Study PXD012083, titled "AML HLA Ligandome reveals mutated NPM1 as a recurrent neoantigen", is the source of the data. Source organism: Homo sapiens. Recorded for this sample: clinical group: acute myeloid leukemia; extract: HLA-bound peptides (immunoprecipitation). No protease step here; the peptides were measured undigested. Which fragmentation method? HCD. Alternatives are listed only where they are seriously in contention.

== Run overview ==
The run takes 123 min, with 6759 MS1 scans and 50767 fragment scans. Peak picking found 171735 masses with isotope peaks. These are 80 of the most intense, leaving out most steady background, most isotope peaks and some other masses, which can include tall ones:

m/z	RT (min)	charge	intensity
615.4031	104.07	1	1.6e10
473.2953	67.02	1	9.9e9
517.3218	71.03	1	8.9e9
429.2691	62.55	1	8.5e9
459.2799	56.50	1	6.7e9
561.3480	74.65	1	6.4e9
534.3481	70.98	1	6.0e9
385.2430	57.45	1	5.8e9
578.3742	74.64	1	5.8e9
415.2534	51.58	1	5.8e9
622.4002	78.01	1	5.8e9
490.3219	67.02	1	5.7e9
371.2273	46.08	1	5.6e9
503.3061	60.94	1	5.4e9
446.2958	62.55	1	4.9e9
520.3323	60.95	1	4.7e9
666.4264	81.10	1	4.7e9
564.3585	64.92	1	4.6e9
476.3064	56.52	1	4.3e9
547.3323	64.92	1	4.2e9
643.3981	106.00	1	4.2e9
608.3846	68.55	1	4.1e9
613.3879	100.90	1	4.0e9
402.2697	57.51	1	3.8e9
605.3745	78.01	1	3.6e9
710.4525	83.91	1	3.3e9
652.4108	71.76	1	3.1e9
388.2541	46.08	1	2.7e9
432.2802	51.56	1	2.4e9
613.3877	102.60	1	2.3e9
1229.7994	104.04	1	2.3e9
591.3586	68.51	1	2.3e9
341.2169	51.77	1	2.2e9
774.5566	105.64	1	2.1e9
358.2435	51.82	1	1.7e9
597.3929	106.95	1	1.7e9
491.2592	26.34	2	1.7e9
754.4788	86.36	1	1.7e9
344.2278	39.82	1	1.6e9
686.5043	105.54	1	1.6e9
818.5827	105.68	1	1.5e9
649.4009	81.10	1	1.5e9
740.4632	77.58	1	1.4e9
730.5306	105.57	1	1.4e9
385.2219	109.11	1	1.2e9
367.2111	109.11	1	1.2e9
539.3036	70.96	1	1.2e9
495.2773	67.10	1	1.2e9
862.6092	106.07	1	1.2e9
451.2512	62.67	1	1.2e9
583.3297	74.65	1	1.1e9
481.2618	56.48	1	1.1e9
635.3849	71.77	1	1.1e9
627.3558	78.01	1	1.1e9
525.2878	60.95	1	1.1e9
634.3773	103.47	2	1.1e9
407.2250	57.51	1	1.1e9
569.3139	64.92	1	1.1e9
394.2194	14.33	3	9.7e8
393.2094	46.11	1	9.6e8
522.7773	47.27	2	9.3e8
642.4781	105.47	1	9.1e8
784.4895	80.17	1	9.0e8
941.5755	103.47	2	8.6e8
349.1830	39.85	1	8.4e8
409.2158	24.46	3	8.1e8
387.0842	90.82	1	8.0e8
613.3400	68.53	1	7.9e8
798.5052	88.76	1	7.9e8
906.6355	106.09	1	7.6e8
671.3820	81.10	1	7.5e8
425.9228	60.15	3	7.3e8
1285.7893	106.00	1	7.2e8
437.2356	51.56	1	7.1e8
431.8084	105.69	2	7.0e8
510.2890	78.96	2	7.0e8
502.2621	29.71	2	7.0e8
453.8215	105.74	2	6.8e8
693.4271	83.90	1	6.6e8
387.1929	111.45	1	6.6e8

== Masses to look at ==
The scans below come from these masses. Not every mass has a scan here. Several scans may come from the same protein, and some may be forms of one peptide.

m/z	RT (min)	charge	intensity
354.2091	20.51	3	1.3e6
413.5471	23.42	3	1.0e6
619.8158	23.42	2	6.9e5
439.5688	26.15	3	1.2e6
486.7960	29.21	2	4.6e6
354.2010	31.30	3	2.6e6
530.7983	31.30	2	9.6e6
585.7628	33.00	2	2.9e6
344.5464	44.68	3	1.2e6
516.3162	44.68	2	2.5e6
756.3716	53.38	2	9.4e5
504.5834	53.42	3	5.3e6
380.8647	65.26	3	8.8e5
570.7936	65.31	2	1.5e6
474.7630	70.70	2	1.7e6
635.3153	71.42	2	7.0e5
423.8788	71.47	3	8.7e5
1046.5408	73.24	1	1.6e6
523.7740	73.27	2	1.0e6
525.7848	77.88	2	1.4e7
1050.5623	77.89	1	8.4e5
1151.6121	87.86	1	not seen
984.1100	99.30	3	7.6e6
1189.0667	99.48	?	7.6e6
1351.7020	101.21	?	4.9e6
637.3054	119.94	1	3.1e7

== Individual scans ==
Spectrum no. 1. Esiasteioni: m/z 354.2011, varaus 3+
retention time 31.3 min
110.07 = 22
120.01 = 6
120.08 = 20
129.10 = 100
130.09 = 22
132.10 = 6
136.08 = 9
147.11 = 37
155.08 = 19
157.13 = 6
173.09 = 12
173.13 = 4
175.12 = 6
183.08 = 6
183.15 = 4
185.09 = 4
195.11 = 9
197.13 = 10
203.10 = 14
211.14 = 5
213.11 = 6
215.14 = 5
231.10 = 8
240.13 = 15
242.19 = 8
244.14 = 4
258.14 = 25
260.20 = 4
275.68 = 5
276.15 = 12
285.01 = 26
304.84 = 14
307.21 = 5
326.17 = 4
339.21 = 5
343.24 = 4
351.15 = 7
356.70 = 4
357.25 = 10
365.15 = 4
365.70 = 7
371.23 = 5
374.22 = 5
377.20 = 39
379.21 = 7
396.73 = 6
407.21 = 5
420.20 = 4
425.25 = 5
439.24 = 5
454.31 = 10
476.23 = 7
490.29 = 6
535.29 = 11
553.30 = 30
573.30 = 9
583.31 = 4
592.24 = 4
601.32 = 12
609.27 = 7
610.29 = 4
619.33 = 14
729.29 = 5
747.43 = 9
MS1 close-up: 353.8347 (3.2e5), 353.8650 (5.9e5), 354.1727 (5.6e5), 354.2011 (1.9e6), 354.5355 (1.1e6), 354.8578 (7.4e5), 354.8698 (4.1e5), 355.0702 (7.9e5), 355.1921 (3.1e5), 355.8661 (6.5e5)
Best hit: EAIKEITEK
How sure: almost certain
Lower-ranked matches: none close
Source protein: SNW domain-containing protein 1 (SNW1, Q13573)
Marked peaks:
y1-H2O 129.10
y1-NH3 130.09
y1 147.11
a2 173.09
b2-H2O 183.08
y2-H2O 258.14
y2 276.15
y6-NH3²⁺ 365.70
int(IKE) 371.23
y6²⁺ 374.22
y3 377.20
y4 490.29
b5-H2O 553.30
y5-H2O 601.32
y5 619.33
y6 747.43
Apparently also in the isolation window: RSYSDPPLK, 3+, precursor 354.86. Ions: b2 244.14, y2 260.20, y3 357.25, b3 407.21, y4 454.31, b5 609.27

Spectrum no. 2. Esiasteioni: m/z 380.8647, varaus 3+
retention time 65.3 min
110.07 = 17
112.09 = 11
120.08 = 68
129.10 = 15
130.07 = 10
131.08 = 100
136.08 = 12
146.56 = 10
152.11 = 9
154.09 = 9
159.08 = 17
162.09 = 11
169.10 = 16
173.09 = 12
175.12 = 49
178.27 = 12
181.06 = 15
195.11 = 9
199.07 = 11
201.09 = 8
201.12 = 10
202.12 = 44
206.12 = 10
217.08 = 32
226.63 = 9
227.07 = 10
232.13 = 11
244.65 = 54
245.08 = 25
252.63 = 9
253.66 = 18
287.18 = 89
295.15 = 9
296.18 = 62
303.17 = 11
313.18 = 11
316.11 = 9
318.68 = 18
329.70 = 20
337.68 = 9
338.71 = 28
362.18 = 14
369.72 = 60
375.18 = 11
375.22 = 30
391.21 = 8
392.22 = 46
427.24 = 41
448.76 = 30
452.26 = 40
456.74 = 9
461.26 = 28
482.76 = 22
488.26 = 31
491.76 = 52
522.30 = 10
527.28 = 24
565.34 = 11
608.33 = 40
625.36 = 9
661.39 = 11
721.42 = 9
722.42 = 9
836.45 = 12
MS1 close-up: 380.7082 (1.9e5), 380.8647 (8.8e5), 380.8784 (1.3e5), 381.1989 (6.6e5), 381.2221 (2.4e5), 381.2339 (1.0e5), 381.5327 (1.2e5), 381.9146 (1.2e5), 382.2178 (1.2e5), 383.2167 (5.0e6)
Best hit: SAEDIFFRR
How sure: almost certain
Lower-ranked matches: none close
Source protein: Splicing factor Cactin (CACTIN, Q8WUQ7)
Marked peaks:
immonium R-NH3 112.09
immonium F 120.08
a2 131.08
b2 159.08
y1 175.12
y4²⁺ 313.18
int(AED) 316.11
y5²⁺ 369.72
y6²⁺ 427.24
y3-NH3 461.26
y7-H2O²⁺ 482.76
y7²⁺ 491.76
y8²⁺ 527.28
y4-NH3 608.33
y6-NH3 836.45

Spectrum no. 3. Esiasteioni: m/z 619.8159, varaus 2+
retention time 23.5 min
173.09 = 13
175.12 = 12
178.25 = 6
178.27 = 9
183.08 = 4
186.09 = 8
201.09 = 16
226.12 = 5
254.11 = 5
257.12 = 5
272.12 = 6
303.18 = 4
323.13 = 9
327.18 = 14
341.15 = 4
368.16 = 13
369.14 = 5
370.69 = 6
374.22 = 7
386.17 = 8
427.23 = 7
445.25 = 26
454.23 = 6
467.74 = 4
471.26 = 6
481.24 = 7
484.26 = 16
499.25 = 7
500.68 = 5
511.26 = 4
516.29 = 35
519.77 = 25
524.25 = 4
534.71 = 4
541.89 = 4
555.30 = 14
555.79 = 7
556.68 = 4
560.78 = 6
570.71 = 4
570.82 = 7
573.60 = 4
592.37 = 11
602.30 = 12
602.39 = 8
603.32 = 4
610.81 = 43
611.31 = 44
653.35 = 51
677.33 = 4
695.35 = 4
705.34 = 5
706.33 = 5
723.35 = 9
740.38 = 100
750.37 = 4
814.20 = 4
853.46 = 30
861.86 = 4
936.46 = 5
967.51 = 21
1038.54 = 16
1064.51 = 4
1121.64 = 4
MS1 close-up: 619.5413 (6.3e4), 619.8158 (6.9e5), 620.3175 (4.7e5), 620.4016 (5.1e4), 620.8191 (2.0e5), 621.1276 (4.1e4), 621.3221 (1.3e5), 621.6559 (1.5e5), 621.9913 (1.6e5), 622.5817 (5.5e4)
Best hit: EAANLSHAAAQR
How sure: almost certain
Lower-ranked matches: none close
Source protein: Homeobox protein HMX3 (HMX3, A6NHT5)
Marked peaks:
a2 173.09
y1 175.12
b2-H2O 183.08
int(AN) 186.09
b2 201.09
b3-H2O 254.11
int(AAN) 257.12
b3 272.12
y2 303.18
y6²⁺ 327.18
b4-H2O 368.16
b4-NH3 369.14
y7²⁺ 370.69
y3 374.22
b4 386.17
y8²⁺ 427.23
y4 445.25
a5 471.26
b5-H2O 481.24
y9²⁺ 484.26
b5 499.25
y10-NH3²⁺ 511.26
y5 516.29
y10²⁺ 519.77
b11-NH3²⁺ 524.25
y11²⁺ 555.30
precursor-H2O²⁺ 610.81
precursor-NH3²⁺ 611.31
y6 653.35
b7-H2O 705.34
b7 723.35
y7 740.38
y8 853.46
b10 936.46
y9 967.51
y10 1038.54
b11 1064.51

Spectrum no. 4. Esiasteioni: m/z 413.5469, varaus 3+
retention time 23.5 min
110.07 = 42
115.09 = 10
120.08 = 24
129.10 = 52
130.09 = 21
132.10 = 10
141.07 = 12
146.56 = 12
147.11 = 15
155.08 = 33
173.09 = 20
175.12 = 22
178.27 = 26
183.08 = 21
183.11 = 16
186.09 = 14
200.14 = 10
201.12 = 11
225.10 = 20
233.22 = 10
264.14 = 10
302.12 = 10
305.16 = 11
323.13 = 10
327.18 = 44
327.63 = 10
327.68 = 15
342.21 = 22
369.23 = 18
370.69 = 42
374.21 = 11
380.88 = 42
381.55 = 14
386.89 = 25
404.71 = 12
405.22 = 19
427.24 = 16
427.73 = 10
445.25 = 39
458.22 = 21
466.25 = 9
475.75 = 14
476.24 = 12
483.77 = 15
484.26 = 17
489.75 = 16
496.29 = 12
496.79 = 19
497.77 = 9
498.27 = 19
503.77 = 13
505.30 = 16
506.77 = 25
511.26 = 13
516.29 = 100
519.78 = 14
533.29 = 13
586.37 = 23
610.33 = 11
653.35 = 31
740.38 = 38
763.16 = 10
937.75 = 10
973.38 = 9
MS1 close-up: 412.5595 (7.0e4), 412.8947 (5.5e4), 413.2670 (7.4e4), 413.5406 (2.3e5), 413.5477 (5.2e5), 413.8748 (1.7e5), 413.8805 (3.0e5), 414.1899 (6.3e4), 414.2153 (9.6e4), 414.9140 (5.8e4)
The same neutral mass as scan 3, in a different charge state and at about the same time. Shared peaks include scan 3's y5, y6, y6²⁺, y7, y7²⁺, y8²⁺, y9²⁺ and y10²⁺.
Best hit: EAANLSHAAAQR
How sure: almost certain
Lower-ranked matches: none close
Source protein: Homeobox protein HMX3 (HMX3, A6NHT5)
Marked peaks:
immonium H 110.07
a2 173.09
y1 175.12
b2-H2O 183.08
y6²⁺ 327.18
y7²⁺ 370.69
y3 374.21
y8²⁺ 427.24
y4 445.25
y9-NH3²⁺ 475.75
y9²⁺ 484.26
y10-NH3²⁺ 511.26
y5 516.29
y10²⁺ 519.78
y6 653.35
y7 740.38

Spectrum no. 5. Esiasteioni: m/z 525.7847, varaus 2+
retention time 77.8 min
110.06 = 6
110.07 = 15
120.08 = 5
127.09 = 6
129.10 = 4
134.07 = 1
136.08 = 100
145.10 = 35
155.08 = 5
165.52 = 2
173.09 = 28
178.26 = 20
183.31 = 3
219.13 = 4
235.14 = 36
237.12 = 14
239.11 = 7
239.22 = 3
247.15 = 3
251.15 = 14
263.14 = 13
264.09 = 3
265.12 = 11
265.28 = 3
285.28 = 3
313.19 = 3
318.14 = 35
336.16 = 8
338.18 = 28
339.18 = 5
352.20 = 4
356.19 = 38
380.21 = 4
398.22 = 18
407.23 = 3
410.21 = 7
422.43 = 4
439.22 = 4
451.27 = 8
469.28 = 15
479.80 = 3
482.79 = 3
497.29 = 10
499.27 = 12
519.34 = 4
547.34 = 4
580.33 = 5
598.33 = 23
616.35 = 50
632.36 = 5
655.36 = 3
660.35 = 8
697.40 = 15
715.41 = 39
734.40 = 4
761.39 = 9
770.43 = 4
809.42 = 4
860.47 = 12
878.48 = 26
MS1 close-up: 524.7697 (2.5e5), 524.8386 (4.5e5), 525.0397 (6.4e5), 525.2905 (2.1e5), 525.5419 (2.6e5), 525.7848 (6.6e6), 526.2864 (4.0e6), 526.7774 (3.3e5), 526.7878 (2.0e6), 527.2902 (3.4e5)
Best hit: ATYVFLHTV
How sure: almost certain
Lower-ranked matches: none close
Source protein: ORM1-like protein 2 (ORMDL2, Q53FV1)
Marked peaks:
immonium H 110.07
immonium F 120.08
immonium Y 136.08
a2 145.10
b2-H2O 155.08
b2 173.09
y2 219.13
y4²⁺ 235.14
int(TY-CO) 237.12
int(HT) 239.11
int(VF) 247.15
int(LH) 251.15
int(YV) 263.14
int(TY) 265.12
b3-H2O 318.14
b3 336.16
y3-H2O 338.18
int(LHT) 352.20
y3 356.19
int(FLH) 398.22
int(YVF) 410.21
y4-H2O 451.27
y4 469.28
int(VFLH) 497.29
int(FLHT) 499.27
y5-H2O 598.33
y5 616.35
y6-H2O 697.40
y6 715.41
y7-H2O 860.47
y7 878.48

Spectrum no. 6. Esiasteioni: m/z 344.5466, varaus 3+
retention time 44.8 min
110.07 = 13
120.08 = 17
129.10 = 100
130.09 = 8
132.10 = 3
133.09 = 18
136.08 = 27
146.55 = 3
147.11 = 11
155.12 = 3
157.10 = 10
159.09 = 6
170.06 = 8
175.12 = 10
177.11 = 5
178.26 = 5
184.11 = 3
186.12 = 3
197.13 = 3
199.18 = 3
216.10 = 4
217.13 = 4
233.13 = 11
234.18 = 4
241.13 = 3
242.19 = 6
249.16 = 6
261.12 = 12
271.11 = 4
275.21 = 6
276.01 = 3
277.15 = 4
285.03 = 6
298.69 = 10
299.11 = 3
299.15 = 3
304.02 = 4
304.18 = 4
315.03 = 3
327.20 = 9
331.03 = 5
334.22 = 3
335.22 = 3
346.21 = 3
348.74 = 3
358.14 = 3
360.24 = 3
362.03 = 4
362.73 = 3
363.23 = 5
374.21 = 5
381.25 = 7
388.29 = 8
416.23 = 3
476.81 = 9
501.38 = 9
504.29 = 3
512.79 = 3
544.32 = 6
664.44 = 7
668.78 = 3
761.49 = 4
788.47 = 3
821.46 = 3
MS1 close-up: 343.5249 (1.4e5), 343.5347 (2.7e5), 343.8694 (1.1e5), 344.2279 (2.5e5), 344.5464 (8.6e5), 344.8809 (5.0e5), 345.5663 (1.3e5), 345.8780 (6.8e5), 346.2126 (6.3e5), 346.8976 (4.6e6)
Best hit: GVNPYILKK
How sure: almost certain
Lower-ranked matches: none close
Source protein: Ubiquinol-cytochrome c reductase complex assembly factor 1 (UQCC1, Q9NVA1)
Marked peaks:
a2 129.10
y1-NH3 130.09
immonium Y 136.08
y1 147.11
b2 157.10
int(PY-CO) 233.13
int(LK) 242.19
int(YI-CO) 249.16
int(PY) 261.12
y2 275.21
int(YI) 277.15
int(PYI) 374.21
y6²⁺ 381.25
y3 388.29
y4 501.38
y5 664.44
y6 761.49

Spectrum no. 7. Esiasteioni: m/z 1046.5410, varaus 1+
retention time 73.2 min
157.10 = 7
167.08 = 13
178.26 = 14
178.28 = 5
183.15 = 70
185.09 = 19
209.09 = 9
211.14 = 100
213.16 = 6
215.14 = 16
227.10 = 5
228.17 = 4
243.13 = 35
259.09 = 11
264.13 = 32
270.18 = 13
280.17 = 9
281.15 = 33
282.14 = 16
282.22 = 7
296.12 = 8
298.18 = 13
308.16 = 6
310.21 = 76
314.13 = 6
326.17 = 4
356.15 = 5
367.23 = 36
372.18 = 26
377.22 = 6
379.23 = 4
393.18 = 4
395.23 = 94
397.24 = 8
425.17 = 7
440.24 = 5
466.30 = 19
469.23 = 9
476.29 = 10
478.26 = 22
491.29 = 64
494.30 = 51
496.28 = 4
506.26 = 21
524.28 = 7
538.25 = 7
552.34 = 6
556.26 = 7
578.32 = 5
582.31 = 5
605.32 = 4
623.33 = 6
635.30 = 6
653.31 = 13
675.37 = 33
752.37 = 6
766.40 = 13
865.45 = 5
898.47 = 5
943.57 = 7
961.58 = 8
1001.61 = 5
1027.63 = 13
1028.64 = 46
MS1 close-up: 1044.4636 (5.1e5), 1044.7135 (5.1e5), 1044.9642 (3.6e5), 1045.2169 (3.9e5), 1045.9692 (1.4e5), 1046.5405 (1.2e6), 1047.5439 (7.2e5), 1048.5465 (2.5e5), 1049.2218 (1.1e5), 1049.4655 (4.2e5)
Best hit: IEEPSPIVY
How sure: almost certain
Lower-ranked matches: none close
Source protein: Protein ELYS (AHCTF1, Q8WYP5)
Marked peaks:
a2 215.14
b2 243.13
int(PSP-H2O) 264.13
int(SPI-H2O) 280.17
y2 281.15
int(PSP) 282.14
int(EPS-H2O) 296.12
int(SPI) 298.18
int(PIV) 310.21
int(EPS) 314.13
int(EEP) 356.15
b3 372.18
int(PSPI) 395.23
int(SPIV) 397.24
b4 469.23
y4 491.29
int(PSPIV) 494.30
b5-H2O 538.25
b5 556.26
y5 578.32
b6-H2O 635.30
b6 653.31
y6 675.37
b7 766.40

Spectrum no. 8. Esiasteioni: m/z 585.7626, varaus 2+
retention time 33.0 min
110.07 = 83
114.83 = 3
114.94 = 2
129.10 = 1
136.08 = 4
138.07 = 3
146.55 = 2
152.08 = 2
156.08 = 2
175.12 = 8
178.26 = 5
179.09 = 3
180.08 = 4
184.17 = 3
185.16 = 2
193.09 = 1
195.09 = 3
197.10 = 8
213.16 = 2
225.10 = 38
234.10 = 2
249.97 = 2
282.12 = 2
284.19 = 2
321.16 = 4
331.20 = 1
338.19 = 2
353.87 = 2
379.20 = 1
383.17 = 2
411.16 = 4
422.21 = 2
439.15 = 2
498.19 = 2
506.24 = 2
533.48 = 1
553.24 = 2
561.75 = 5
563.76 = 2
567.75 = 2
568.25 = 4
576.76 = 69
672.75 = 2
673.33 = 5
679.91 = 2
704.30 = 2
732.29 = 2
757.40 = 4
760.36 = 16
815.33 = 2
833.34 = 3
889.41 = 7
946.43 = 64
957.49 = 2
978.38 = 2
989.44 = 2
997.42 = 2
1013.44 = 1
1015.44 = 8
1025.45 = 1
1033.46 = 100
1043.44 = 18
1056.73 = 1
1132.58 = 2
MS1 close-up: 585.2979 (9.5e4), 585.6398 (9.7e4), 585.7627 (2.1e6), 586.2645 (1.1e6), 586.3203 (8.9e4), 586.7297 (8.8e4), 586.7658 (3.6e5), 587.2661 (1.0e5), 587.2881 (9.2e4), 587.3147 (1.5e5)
Best hit: HSGESSFTYR
How sure: almost certain
Lower-ranked matches: none close
Source protein: Protein SCAF11 (SCAF11, Q99590)
Marked peaks:
immonium H 110.07
immonium Y 136.08
y1 175.12
a2 197.10
b2 225.10
b3 282.12
y2-NH3 321.16
y2 338.19
a4 383.17
b4 411.16
y3-NH3 422.21
b5 498.19
precursor-H2O²⁺ 576.76
y5 673.33
a7 704.30
b7 732.29
y6 760.36
b8-H2O 815.33
b8 833.34
y7 889.41
y8 946.43
b9-H2O 978.38
y9-H2O 1015.44
y9 1033.46

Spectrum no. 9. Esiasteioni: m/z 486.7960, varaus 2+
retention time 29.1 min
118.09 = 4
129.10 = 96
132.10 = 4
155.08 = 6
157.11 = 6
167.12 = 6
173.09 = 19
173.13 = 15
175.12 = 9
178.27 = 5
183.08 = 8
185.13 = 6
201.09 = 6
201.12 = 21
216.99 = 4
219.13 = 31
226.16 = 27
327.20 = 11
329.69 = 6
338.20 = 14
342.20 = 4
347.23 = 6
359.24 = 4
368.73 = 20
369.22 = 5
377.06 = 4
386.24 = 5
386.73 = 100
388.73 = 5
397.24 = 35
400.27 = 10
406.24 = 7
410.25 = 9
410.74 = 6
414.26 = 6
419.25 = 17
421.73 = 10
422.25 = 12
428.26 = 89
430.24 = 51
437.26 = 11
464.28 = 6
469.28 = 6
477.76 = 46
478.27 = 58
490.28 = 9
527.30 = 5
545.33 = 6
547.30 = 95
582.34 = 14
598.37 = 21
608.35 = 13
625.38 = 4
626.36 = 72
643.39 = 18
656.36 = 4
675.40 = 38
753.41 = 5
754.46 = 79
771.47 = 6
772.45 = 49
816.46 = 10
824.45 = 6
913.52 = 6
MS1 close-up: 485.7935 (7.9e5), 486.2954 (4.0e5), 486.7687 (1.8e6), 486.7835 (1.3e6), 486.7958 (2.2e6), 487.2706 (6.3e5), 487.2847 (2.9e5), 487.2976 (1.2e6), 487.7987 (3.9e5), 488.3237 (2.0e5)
Best hit: RSALPTKTV
How sure: almost certain
Lower-ranked matches: none close
Source protein: Zinc finger HIT domain-containing protein 3 (ZNHIT3, Q15649)
Marked peaks:
y1 118.09
y2-H2O 201.12
y2 219.13
int(PTK) 327.20
y3 347.23
b7-H2O²⁺ 368.73
b7-NH3²⁺ 369.22
a4 400.27
b4-H2O 410.25
b8-H2O²⁺ 419.25
b4 428.26
y5 545.33
a6 598.37
b6-H2O 608.35
b6 626.36
b7 754.46

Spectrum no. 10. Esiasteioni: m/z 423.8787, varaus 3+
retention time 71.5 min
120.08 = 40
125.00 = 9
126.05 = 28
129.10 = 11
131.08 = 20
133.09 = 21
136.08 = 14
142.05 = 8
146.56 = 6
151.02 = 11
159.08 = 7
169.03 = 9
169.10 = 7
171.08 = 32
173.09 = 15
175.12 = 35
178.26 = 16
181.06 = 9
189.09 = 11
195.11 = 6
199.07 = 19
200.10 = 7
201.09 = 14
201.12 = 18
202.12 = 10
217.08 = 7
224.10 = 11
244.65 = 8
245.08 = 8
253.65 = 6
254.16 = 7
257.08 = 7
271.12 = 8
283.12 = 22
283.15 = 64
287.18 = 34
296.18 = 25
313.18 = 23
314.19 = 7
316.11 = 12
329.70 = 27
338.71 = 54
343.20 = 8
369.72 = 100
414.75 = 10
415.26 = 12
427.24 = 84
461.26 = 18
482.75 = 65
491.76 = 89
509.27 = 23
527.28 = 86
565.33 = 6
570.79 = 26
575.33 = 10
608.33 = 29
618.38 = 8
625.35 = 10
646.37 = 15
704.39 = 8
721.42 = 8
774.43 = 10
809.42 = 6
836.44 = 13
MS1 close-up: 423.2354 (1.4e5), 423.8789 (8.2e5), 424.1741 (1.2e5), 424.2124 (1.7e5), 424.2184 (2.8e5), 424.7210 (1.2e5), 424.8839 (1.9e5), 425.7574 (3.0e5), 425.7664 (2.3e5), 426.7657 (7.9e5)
Compared with scan 2, the neutral mass is about 129.04 Da heavier. Recurring here: scan 2's y1, y4²⁺, y5²⁺, y6²⁺, y7²⁺ and y8²⁺.
Best hit: ESAEDIFFRR
How sure: almost certain
Lower-ranked matches: none close
Source protein: Splicing factor Cactin (CACTIN, Q8WUQ7)
Marked peaks:
immonium F 120.08
int(SA-CO) 131.08
int(SA) 159.08
int(AE-CO) 173.09
y1 175.12
a2 189.09
b2-H2O 199.07
int(AE) 201.09
b2 217.08
int(ED) 245.08
y4²⁺ 313.18
y2-NH3 314.19
int(AED) 316.11
y5²⁺ 369.72
y6²⁺ 427.24
y3-NH3 461.26
y7-H2O²⁺ 482.75
y7²⁺ 491.76
y8²⁺ 527.28
y9²⁺ 570.79
y4-NH3 608.33
y4 625.35
y5-NH3 721.42
y6-NH3 836.44

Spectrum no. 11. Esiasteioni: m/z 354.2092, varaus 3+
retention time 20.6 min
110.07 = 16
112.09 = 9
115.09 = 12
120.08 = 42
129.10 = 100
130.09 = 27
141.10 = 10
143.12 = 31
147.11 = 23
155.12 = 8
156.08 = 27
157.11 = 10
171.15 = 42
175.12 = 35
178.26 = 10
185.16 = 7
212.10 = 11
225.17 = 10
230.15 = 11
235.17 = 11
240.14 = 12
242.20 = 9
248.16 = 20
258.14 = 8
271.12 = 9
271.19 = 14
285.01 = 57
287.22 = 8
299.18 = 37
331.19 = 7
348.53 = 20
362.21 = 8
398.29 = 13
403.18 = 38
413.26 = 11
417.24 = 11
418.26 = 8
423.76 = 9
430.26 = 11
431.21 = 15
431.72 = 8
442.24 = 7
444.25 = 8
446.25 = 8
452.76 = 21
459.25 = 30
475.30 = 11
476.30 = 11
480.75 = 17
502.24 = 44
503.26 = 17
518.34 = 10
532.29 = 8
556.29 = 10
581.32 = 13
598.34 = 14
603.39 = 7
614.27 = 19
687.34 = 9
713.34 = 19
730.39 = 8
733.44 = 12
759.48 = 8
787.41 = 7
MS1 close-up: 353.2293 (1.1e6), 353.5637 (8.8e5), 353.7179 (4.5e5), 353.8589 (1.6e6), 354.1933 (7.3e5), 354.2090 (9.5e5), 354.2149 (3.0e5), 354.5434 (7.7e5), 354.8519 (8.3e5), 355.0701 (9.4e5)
Best hit: RAAFGQVRR
How sure: almost certain
Lower-ranked matches: none close
Source protein: Mitochondrial thiamine pyrophosphate carrier (SLC25A19, Q9HC21)
Marked peaks:
immonium R-NH3 112.09
immonium F 120.08
y1-H2O 157.11
y1 175.12
a3 271.19
b3 299.18
precursor-NH3³⁺ 348.53
y3-NH3 413.26
y7²⁺ 417.24
a4 418.26
y8-NH3²⁺ 444.25
b4 446.25
y8²⁺ 452.76
y5-NH3 598.34

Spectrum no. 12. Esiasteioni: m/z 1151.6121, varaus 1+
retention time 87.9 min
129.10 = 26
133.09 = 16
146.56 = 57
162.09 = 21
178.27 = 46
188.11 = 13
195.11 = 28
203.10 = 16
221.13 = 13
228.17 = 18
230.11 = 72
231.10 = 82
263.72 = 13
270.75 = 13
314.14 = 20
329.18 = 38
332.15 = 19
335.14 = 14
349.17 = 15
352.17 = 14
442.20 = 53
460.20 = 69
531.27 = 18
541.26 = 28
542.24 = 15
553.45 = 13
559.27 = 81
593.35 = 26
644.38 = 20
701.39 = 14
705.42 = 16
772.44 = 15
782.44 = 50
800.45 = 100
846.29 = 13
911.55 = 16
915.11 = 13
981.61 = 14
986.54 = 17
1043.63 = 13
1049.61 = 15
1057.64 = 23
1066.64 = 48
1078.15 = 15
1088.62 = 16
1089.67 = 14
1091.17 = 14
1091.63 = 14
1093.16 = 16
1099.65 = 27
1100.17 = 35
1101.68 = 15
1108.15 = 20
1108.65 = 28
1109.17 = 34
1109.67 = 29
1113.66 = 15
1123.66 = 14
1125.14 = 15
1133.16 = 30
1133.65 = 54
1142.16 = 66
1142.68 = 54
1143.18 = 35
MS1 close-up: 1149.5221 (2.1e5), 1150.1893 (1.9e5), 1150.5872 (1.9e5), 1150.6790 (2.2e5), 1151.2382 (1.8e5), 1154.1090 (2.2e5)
Best hit: TETQVKIWF
How sure: almost certain
Lower-ranked matches: none close
Source protein: Homeobox protein HMX3 (HMX3, A6NHT5) (or a close relative)
Marked peaks:
a2 203.10
b2 231.10
int(TQV) 329.18
b3 332.15
y2 352.17
b4-H2O 442.20
b4 460.20
a5 531.27
b5-H2O 541.26
b5-NH3 542.24
b5 559.27
y4 593.35
b7-H2O 782.44
b7 800.45
b8 986.54

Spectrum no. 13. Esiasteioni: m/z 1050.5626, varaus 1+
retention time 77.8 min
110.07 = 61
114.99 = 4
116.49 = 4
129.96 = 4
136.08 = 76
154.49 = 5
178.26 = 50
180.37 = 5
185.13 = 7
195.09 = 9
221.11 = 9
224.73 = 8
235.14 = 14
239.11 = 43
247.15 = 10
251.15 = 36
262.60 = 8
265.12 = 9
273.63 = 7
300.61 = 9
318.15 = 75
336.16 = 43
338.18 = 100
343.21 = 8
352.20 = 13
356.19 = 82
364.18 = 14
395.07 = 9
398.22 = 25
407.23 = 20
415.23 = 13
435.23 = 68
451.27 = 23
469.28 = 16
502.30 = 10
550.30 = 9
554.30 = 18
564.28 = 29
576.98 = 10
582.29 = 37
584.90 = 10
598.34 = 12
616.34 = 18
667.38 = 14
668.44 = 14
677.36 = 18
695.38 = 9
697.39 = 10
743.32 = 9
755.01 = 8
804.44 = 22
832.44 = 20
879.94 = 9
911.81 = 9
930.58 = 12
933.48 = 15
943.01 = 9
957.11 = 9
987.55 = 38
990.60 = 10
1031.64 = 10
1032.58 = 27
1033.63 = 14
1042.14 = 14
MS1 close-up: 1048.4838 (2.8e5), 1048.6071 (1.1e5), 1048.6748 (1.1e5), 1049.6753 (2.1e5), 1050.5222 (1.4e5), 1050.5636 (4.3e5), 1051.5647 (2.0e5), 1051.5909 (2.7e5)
Same neutral mass as scan 5, in a different charge state and at about the same time. The peaks in common include scan 5's b3, y3, y4 and y5.
Best hit: ATYVFLHTV
How sure: almost certain
Lower-ranked matches: none close
Source protein: ORM1-like protein 2 (ORMDL2, Q53FV1)
Marked peaks:
immonium H 110.07
immonium Y 136.08
int(HT) 239.11
int(VF) 247.15
int(LH) 251.15
int(TY) 265.12
b3 336.16
y3-H2O 338.18
int(LHT) 352.20
y3 356.19
int(FLH) 398.22
a4 407.23
b4 435.23
y4-H2O 451.27
y4 469.28
a5 554.30
b5-H2O 564.28
b5 582.29
y5-H2O 598.34
y5 616.34
a6 667.38
b6-H2O 677.36
b6 695.38
y6-H2O 697.39
a7 804.44
b7 832.44
b8 933.48

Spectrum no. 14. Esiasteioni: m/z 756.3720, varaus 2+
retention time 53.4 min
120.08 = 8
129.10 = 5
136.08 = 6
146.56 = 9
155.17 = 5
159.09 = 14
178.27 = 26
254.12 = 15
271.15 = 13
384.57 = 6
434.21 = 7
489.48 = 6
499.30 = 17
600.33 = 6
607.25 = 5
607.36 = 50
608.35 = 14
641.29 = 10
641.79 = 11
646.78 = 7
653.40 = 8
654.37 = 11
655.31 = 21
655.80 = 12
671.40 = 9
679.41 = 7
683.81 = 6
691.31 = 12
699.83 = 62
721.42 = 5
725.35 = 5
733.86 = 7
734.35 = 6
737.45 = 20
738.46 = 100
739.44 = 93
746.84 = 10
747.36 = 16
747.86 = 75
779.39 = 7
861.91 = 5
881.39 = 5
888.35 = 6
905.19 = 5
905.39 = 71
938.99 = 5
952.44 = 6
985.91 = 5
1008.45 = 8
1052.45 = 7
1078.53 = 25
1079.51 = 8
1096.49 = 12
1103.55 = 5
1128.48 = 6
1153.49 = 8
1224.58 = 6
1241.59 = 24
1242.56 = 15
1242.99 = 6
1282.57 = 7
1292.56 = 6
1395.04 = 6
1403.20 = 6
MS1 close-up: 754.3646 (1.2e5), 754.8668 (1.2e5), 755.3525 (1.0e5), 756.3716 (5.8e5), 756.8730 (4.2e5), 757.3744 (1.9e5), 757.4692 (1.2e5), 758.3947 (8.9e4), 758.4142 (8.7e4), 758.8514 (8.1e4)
Best hit: NRYGQNGDFTRAL
How sure: almost certain
Lower-ranked matches: none close
Source protein: Signal recognition particle subunit SRP72 (SRP72, O76094)
Marked peaks:
immonium F 120.08
immonium Y 136.08
b2-NH3 254.12
b2 271.15
b3 434.21
y5 607.36
b11-NH3²⁺ 646.78
b11²⁺ 655.31
precursor-H2O²⁺ 747.36
precursor-NH3²⁺ 747.86
y7 779.39
b8-NH3 888.35
b8 905.39
b9 1052.45
y10 1078.53
b10 1153.49
y11-NH3 1224.58
y11 1241.59
b11-NH3 1292.56

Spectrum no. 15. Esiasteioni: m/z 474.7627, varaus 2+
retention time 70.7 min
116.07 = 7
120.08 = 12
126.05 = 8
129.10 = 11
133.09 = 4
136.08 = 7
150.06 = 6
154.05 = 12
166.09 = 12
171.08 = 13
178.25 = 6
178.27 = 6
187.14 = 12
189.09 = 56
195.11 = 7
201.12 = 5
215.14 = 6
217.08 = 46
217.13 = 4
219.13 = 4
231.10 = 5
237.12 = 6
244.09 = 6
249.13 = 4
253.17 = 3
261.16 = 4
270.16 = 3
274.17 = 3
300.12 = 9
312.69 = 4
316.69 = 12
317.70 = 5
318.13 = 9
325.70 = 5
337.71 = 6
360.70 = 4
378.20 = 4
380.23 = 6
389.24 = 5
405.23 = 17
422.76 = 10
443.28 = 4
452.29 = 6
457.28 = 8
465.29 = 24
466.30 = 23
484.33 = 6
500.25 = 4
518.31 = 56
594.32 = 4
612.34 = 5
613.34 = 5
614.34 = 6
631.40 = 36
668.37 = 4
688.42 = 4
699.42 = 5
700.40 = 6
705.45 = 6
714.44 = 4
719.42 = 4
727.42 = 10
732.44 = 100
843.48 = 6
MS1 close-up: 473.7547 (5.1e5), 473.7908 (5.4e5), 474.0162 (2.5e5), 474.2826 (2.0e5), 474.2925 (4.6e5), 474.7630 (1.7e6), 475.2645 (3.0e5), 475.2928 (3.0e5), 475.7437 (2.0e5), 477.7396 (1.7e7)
Best hit: SETLLRVM
How sure: almost certain
Lower-ranked matches: none close
Source protein: RRP12-like protein (RRP12, Q5JTH9)
Marked peaks:
y1 150.06
int(TL-CO) 187.14
a2 189.09
int(TL) 215.14
b2 217.08
int(ET) 231.10
y2 249.13
b3-H2O 300.12
b3 318.13
y3 405.23
int(TLLR) 484.33
y4 518.31
y5 631.40
b6 700.40
y6-H2O 714.44
y6 732.44
y7-H2O 843.48

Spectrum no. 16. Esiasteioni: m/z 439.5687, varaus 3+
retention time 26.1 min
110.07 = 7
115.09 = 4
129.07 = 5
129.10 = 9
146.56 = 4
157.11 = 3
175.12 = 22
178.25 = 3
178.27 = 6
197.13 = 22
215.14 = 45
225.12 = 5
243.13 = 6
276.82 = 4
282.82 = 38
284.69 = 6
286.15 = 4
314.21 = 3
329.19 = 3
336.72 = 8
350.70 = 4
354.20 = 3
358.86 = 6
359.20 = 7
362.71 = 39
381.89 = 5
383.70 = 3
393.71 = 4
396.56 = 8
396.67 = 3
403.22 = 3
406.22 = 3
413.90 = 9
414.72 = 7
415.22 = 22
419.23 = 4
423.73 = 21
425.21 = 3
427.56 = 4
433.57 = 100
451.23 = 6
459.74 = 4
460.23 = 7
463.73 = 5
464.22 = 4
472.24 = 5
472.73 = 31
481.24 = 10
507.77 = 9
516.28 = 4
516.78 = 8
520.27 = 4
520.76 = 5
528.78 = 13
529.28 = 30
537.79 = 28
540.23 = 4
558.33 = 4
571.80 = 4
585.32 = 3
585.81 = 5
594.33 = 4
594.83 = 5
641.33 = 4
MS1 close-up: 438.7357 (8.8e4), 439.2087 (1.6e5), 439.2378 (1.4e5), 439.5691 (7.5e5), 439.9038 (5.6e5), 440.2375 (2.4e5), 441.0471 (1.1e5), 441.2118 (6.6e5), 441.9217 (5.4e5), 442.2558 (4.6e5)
Best hit: EIIDERTRER
How sure: almost certain
Lower-ranked matches: none close
Source protein: DNA (cytosine-5)-methyltransferase 3A (DNMT3A, Q9Y6K1)
Marked peaks:
y1-H2O 157.11
y1 175.12
a2 215.14
b2-H2O 225.12
b2 243.13
y2-H2O 286.15
y5-NH3²⁺ 350.70
y8³⁺ 358.86
y5²⁺ 359.20
y9³⁺ 396.56
y6-H2O²⁺ 414.72
y6-NH3²⁺ 415.22
y6²⁺ 423.73
precursor-H2O³⁺ 433.57
y7-H2O²⁺ 472.24
y7-NH3²⁺ 472.73
y7²⁺ 481.24
y8-H2O²⁺ 528.78
y8-NH3²⁺ 529.28
y8²⁺ 537.79
b9²⁺ 571.80
y9-H2O²⁺ 585.32
y9-NH3²⁺ 585.81
y9²⁺ 594.33
y9²⁺+i 594.83

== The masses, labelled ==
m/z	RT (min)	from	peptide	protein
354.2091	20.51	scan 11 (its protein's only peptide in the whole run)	RAAFGQVRR	SLC25A19 (rests on one peptide)
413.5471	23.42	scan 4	EAANLSHAAAQR	HMX3
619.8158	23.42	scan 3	EAANLSHAAAQR	HMX3
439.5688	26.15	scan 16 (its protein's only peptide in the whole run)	EIIDERTRER	DNMT3A (rests on one peptide)
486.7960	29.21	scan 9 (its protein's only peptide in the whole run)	RSALPTKTV	ZNHIT3 (rests on one peptide)
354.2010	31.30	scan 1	EAIKEITEK	SNW1
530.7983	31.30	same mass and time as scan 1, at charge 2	EAIKEITEK	SNW1
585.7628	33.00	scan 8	HSGESSFTYR	SCAF11
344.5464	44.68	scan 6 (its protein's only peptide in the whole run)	GVNPYILKK	UQCC1 (rests on one peptide)
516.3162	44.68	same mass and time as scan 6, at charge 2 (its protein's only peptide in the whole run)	GVNPYILKK	UQCC1 (rests on one peptide)
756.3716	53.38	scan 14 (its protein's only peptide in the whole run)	NRYGQNGDFTRAL	SRP72 (rests on one peptide)
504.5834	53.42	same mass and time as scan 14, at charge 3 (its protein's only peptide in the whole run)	NRYGQNGDFTRAL	SRP72 (rests on one peptide)
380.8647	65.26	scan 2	SAEDIFFRR	CACTIN
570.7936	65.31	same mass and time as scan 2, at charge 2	SAEDIFFRR	CACTIN
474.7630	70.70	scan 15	SETLLRVM	RRP12
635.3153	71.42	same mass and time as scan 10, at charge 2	ESAEDIFFRR	CACTIN
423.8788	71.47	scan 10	ESAEDIFFRR	CACTIN
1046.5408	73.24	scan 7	IEEPSPIVY	AHCTF1
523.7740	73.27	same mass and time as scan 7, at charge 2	IEEPSPIVY	AHCTF1
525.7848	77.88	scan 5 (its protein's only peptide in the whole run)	ATYVFLHTV	ORMDL2 (rests on one peptide)
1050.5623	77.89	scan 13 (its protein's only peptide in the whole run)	ATYVFLHTV	ORMDL2 (rests on one peptide)
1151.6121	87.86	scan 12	TETQVKIWF	HMX3 (or a close relative)
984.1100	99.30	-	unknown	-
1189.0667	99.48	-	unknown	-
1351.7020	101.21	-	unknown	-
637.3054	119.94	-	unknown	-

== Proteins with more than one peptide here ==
- Scans 2 and 10: 2 peptides of Splicing factor Cactin (CACTIN, Q8WUQ7). These scans cover residues 600-609 of its 758 residues.
- Scans 3, 4 and 12: 2 peptides of Homeobox protein HMX3 (HMX3, A6NHT5). These scans cover residues 267-275 and 291-302 of its 357 residues. 1 of the peptides could also come from a close relative.